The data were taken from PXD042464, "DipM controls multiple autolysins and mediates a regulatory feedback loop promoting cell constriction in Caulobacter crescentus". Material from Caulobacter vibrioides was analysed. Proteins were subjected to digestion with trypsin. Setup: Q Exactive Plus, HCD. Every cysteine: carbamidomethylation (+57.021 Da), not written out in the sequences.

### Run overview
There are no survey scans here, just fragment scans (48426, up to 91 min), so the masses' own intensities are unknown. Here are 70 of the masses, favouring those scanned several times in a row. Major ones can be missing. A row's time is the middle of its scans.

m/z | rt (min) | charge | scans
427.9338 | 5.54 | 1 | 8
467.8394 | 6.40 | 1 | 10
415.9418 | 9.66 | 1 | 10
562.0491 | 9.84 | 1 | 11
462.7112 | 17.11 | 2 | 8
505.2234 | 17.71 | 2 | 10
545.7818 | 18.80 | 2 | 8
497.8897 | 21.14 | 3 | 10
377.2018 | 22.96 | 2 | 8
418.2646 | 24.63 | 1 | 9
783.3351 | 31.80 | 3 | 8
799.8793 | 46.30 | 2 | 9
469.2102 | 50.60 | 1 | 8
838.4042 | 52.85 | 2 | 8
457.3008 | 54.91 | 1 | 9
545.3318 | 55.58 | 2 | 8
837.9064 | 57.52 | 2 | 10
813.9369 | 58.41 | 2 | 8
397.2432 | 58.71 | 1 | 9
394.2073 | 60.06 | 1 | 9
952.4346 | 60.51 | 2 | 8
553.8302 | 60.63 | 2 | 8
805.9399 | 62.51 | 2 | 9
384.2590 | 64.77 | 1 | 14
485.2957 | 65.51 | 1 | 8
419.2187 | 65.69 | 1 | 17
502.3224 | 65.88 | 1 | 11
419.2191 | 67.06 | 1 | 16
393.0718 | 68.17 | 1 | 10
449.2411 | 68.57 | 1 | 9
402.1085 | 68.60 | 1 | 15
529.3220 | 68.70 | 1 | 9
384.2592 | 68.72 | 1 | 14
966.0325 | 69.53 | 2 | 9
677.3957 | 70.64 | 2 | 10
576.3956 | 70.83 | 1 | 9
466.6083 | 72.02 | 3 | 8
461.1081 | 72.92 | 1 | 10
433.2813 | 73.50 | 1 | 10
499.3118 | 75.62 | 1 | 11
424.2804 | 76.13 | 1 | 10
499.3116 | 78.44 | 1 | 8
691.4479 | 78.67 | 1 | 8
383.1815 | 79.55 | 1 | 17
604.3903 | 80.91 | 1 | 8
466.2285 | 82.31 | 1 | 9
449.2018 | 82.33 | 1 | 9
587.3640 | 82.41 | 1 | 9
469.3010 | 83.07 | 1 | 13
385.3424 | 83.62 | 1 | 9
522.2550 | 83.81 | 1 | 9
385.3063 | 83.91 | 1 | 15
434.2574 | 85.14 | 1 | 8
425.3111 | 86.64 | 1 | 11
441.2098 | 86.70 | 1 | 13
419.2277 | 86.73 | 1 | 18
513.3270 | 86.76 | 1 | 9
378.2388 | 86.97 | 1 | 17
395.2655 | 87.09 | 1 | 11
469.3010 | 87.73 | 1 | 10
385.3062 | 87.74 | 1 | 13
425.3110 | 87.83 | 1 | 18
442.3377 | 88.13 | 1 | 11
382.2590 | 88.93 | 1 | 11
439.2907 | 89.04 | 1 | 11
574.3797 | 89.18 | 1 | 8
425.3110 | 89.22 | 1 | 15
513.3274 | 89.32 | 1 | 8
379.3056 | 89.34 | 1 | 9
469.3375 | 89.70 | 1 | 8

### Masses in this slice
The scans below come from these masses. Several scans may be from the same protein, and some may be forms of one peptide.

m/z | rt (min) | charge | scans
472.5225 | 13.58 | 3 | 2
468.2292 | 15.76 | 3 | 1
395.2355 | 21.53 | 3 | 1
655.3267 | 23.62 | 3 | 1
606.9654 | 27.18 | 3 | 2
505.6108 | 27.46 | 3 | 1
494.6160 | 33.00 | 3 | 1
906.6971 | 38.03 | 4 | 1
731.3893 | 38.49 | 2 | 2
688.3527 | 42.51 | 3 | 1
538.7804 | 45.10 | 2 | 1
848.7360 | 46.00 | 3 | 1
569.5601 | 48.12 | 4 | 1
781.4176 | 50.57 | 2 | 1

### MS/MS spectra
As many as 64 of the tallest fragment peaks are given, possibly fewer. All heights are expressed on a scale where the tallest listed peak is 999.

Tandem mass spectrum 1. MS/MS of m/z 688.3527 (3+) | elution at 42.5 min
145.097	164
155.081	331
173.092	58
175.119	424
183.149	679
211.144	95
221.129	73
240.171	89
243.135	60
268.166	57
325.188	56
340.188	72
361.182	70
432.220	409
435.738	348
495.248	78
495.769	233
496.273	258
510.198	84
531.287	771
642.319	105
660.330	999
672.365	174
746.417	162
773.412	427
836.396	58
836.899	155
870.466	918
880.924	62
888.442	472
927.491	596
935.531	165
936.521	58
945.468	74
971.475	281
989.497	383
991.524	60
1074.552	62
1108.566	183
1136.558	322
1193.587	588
Rank 1: TATRIETDTFGPIEVAADR (0.99)
Ions assigned: 175.119 (y1) | 361.182 (y3) | 432.220 (y4) | 531.287 (y5) | 660.330 (y6) | 870.466 (y8) | 435.738 (y8 2+) | 927.491 (y9) | 1074.552 (y10) | 173.092 (b2) | 672.365 (b6) | 773.412 (b7) | 888.442 (b8) | 989.497 (b9) | 495.248 (b9 2+) | 1136.558 (b10) | 1193.587 (b11) | 642.319 (y6-H2O) | 155.081 (b2-H2O) | 971.475 (b9-H2O) | 145.097 (a2) | 1108.566 (a10) | 183.149 (internal PI-CO) | 211.144 (internal PI) | 243.135 (internal IE) | 268.166 (internal GPI) | 340.188 (internal PIE)

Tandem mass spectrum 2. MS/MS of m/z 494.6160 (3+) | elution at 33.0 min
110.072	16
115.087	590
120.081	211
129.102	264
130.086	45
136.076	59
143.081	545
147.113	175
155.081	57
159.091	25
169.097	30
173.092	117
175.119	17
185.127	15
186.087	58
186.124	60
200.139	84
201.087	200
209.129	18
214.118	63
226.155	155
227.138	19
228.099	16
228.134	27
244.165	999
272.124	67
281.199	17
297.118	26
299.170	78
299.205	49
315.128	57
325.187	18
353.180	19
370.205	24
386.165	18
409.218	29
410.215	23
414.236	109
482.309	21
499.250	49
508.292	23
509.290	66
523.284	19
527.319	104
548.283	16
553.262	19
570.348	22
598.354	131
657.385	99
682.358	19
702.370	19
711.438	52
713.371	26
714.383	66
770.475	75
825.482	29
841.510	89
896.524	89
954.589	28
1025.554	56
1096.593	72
Rank 1: AAAEANLALGKLDPK (0.99)
Ions assigned: 147.113 (y1) | 244.165 (y2) | 657.385 (y6) | 770.475 (y7) | 841.510 (y8) | 954.589 (y9) | 570.348 (y11 2+) | 143.081 (b2) | 214.118 (b3) | 129.102 (y1-H2O) | 130.086 (y1-NH3) | 226.155 (y2-H2O) | 227.138 (y2-NH3) | 115.087 (a2) | 186.124 (a3) | 173.092 (internal AE-CO) | 185.127 (internal LA) | 186.087 (internal AN) | 200.139 (internal NL-CO) | 201.087 (internal AE) | 228.134 (internal NL) | 272.124 (internal AAE) | 297.118 (internal EAN-H2O) | 299.170 (internal ANL) | 299.205 (internal LGK) | 315.128 (internal EAN) | 370.205 (internal ANLA) | 386.165 (internal AEAN) | 414.236 (internal GKLD)

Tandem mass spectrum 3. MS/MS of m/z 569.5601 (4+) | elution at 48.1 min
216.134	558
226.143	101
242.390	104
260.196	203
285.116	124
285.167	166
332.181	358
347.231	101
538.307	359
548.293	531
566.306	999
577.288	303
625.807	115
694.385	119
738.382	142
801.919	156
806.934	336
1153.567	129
Rank 1: AGRPPSPPESGPRFPAVDLSKL (0.60)
Ions assigned: 260.196 (y2) | 347.231 (y3) | 806.934 (y15 2+) | 285.167 (b3) | 566.306 (b6) | 332.181 (b7 2+) | 548.293 (b6-H2O) | 538.307 (a6) | 216.134 (internal SK)

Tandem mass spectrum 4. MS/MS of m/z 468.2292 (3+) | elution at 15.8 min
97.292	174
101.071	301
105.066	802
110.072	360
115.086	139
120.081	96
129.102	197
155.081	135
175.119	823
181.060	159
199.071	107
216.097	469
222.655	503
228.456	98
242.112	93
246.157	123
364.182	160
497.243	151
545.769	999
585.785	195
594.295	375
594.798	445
Rank 1: SQPPMTSDDLRR (0.90)
Ions assigned: 175.119 (y1) | 222.655 (y3 2+) | 497.243 (y8 2+) | 545.769 (y9 2+) | 364.182 (y9 3+) | 594.295 (y10 2+) | 216.097 (b2) | 585.785 (y10-NH3 2+) | 199.071 (b2-NH3) | 101.071 (Imm-Q) | 594.798 (y10 2+ M+1)

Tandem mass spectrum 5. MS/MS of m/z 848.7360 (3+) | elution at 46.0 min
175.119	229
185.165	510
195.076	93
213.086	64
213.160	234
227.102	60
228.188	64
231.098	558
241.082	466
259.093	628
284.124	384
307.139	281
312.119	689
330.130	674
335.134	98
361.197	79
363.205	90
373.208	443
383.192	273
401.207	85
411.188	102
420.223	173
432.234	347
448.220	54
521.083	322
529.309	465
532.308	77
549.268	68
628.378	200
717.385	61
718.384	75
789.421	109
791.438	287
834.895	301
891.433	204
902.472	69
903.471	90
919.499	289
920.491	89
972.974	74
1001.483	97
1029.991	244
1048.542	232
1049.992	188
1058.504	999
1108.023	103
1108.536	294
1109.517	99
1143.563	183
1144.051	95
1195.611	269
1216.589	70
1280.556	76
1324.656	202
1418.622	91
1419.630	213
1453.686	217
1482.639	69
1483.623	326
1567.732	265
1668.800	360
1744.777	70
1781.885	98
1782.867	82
Rank 1: EEAVGGGYLTNEEFEQYVRPEK (0.99)
Ions assigned: 373.208 (y3) | 529.309 (y4) | 628.378 (y5) | 791.438 (y6) | 919.499 (y7) | 1048.542 (y8) | 1195.611 (y9) | 1324.656 (y10) | 1453.686 (y11) | 1567.732 (y12) | 1668.800 (y13) | 834.895 (y13 2+) | 1781.885 (y14) | 891.433 (y14 2+) | 972.974 (y15 2+) | 1001.483 (y16 2+) | 1029.991 (y17 2+) | 1058.504 (y18 2+) | 1143.563 (y20 2+) | 259.093 (b2) | 330.130 (b3) | 902.472 (y7-NH3) | 1049.992 (y18-NH3 2+) | 241.082 (b2-H2O) | 312.119 (b3-H2O) | 411.188 (b4-H2O) | 231.098 (a2) | 227.102 (internal PE) | 335.134 (internal GGGY)

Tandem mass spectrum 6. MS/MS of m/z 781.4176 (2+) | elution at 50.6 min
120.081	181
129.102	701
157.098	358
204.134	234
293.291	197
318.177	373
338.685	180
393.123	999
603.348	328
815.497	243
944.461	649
Rank 1: GVENSLM(+15.99)LVTALNGK (0.90)
Ions assigned: 204.134 (y2) | 318.177 (y3) | 603.348 (y6) | 815.497 (y8) | 157.098 (b2) | 129.102 (a2)

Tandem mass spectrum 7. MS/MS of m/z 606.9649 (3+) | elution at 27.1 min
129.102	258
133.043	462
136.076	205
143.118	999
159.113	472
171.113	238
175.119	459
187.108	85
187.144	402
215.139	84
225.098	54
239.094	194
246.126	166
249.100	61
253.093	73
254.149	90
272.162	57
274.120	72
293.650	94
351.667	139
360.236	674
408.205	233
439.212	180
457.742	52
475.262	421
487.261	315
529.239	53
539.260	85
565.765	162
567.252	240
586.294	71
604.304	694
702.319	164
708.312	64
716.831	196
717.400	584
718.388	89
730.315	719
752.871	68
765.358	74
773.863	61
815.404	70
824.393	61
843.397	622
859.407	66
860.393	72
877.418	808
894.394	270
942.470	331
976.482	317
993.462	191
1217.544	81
Rank 1: SVQHDYIVCLEDGKR (0.99)
Ions assigned: 175.119 (y1) | 360.236 (y3) | 475.262 (y4) | 604.304 (y5) | 877.418 (y7) | 439.212 (y7 2+) | 976.482 (y8) | 752.871 (y12 2+) | 187.108 (b2) | 567.252 (b5) | 730.315 (b6) | 843.397 (b7) | 942.470 (b8) | 586.294 (y5-H2O) | 293.650 (y5-H2O 2+) | 859.407 (y7-H2O) | 860.393 (y7-NH3) | 159.113 (a2) | 539.260 (a5) | 702.319 (a6) | 815.404 (a7) | 225.098 (internal HD-CO) | 246.126 (internal CL-CO) | 253.093 (internal HD) | 274.120 (internal CL) | 529.239 (internal HDYI) | 133.043 (Imm-C(cam)) | 136.076 (Imm-Y)

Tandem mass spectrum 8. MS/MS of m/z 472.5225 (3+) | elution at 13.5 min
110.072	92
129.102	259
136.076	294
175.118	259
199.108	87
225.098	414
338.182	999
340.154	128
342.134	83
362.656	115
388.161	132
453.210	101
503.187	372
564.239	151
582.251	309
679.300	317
Rank 1: SHYDM(+15.99)SPEDYR (0.99)
Ions assigned: 175.118 (y1) | 338.182 (y2) | 453.210 (y3) | 582.251 (y4) | 679.300 (y5) | 340.154 (y5 2+) | 225.098 (b2) | 388.161 (b3) | 503.187 (b4) | 564.239 (y4-H2O) | 110.072 (Imm-H) | 136.076 (Imm-Y)

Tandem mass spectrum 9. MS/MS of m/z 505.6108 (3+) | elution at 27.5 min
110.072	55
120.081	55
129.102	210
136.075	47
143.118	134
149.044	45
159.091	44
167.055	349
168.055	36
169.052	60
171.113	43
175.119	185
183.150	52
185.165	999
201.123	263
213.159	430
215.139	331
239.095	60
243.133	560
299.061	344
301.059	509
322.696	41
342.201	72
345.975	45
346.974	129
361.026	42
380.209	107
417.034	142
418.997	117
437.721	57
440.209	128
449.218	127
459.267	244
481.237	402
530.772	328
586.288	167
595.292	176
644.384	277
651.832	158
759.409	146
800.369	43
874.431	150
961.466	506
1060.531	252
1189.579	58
Rank 1: IVIEVSDDGKGINR (0.99)
Ions assigned: 175.119 (y1) | 459.267 (y4) | 644.384 (y6) | 322.696 (y6 2+) | 759.409 (y7) | 380.209 (y7 2+) | 874.431 (y8) | 437.721 (y8 2+) | 961.466 (y9) | 481.237 (y9 2+) | 1060.531 (y10) | 530.772 (y10 2+) | 1189.579 (y11) | 595.292 (y11 2+) | 651.832 (y12 2+) | 213.159 (b2) | 586.288 (y11-H2O 2+) | 185.165 (a2) | 143.118 (internal GI-CO) | 171.113 (internal GI) | 215.139 (internal IE-CO) | 243.133 (internal IE) | 342.201 (internal VIE)

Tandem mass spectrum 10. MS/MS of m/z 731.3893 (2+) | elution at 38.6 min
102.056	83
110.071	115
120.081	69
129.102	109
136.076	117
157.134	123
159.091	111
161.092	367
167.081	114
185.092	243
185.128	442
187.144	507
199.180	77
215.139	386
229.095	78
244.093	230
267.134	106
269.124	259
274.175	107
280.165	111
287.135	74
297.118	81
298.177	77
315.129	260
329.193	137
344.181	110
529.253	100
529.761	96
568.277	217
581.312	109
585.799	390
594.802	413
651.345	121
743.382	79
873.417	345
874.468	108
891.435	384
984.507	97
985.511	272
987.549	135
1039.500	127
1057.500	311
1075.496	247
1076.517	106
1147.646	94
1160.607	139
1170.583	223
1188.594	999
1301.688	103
Rank 1: EGGAPRPPEPSLIAA (0.99)
Ions assigned: 161.092 (y2) | 274.175 (y3) | 1147.646 (y11) | 244.093 (b3) | 315.129 (b4) | 568.277 (b6) | 891.435 (b9) | 1075.496 (b11) | 1188.594 (b12) | 594.802 (b12 2+) | 1301.688 (b13) | 651.345 (b13 2+) | 297.118 (b4-H2O) | 873.417 (b9-H2O) | 1057.500 (b11-H2O) | 529.253 (b11-H2O 2+) | 1170.583 (b12-H2O) | 585.799 (b12-H2O 2+) | 102.056 (a1) | 287.135 (a4) | 1160.607 (a12) | 157.134 (internal IA-CO) | 167.081 (internal PS-H2O) | 185.092 (internal PS) | 185.128 (internal IA) | 280.165 (internal PSL-H2O) | 298.177 (internal PSL)

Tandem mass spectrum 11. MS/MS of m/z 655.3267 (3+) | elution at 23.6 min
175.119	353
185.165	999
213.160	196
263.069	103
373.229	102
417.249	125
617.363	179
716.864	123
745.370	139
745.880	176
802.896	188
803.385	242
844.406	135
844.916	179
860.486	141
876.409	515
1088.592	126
Rank 1: LVM(+15.99)DGENTEVDKTVIER (0.99)
Ions assigned: 175.119 (y1) | 417.249 (y3) | 617.363 (y5) | 373.229 (y6 2+) | 860.486 (y7) | 1088.592 (y9) | 716.864 (y12 2+) | 745.370 (y13 2+) | 802.896 (y14 2+) | 876.409 (y15 2+) | 213.160 (b2) | 844.406 (y15-CH4SO 2+) | 185.165 (a2) | 263.069 (internal M(+15.99)D)

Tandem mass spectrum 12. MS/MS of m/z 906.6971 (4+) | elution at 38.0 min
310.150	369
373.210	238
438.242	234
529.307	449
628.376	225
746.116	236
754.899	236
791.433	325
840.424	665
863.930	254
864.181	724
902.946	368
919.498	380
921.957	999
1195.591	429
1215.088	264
Against scan 5, this peptide measures about 1079.57 Da heavier. Recurring here: that scan's y3, y4, y5, y6, y7 and y9.
Rank 1: TAHKNGTTLREEAVGGGYLTNEEFEQYVRPEK (0.90)
Ions assigned: 373.210 (y3) | 529.307 (y4) | 628.376 (y5) | 791.433 (y6) | 919.498 (y7) | 1195.591 (y9) | 310.150 (b3) | 438.242 (b4) | 754.899 (b14 2+) | 840.424 (b17 2+) | 921.957 (b18 2+) | 1215.088 (b23 2+)

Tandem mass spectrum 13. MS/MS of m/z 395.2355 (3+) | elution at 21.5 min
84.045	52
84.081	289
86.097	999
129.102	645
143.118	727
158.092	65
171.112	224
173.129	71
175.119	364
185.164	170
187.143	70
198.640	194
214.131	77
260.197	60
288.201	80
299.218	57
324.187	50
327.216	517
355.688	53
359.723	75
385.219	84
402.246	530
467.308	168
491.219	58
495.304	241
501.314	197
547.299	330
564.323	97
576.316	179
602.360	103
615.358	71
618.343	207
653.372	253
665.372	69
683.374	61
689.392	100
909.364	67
Rank 1: GRLPASTVNLR (0.99)
Ions assigned: 175.119 (y1) | 288.201 (y2) | 402.246 (y3) | 501.314 (y4) | 602.360 (y5) | 689.392 (y6) | 214.131 (b2) | 327.216 (b3) | 495.304 (b5) | 683.374 (b7) | 158.092 (y1-NH3) | 385.219 (y3-NH3) | 564.323 (b6-H2O) | 665.372 (b7-H2O) | 299.218 (a3) | 467.308 (a5) | 86.097 (Imm-L/I)

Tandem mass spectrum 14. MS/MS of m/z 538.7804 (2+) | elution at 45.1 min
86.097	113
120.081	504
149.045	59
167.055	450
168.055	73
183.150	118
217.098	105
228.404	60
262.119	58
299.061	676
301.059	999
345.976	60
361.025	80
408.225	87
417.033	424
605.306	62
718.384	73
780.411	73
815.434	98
Rank 1: FNPLANWSK (0.90)
Ions assigned: 605.306 (y5) | 718.384 (y6) | 815.434 (y7) | 408.225 (y7 2+) | 262.119 (b2) | 86.097 (Imm-L/I) | 120.081 (Imm-F)

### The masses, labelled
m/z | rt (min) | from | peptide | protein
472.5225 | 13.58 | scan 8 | SHYDM(+15.99)SPEDYR | ROS/MUCR transcriptional regulator (A0A0H3C7B0)
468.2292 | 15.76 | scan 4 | SQPPMTSDDLRR | NYN domain protein (A0A0H3C8E5)
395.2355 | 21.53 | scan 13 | GRLPASTVNLR | prmA
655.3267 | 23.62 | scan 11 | LVM(+15.99)DGENTEVDKTVIER | cheAI
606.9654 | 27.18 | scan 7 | SVQHDYIVCLEDGKR | ROS/MUCR transcriptional regulator (A0A0H3C7B0)
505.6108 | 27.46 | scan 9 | IVIEVSDDGKGINR | cheAI
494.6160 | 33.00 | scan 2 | AAAEANLALGKLDPK | fumC
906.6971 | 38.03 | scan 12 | TAHKNGTTLREEAVGGGYLTNEEFEQYVRPEK | fumC
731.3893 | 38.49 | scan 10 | EGGAPRPPEPSLIAA | cheAI
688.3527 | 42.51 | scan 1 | TATRIETDTFGPIEVAADR | fumC
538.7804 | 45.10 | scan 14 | FNPLANWSK | cysH
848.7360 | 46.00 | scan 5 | EEAVGGGYLTNEEFEQYVRPEK | fumC
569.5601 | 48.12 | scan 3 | AGRPPSPPESGPRFPAVDLSKL (uncertain) | Zn-dependent hydrolase, glyoxalase II family (A0A0H3C6Y7), if the peptide is right
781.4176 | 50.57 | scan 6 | GVENSLM(+15.99)LVTALNGK | fumC

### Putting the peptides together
- Scans 1, 2, 5, 6 and 12: 5 peptides of Fumarate hydratase class II (fumC, Q9A6I5). These scans cover residues 2-20, 54-68, 401-415 and 427-458 of its 463 residues.
- Scans 7 and 8: 2 peptides of ROS/MUCR transcriptional regulator (CCNA_01418, A0A0H3C7B0). These scans cover residues 77-91 and 101-111 of its 148 residues.
- Scans 9, 10 and 11: 3 peptides of Chemotaxis protein CheA (cheAI, A0A0H3C5E9). These scans cover residues 451-467, 512-525 and 747-761 of its 762 residues.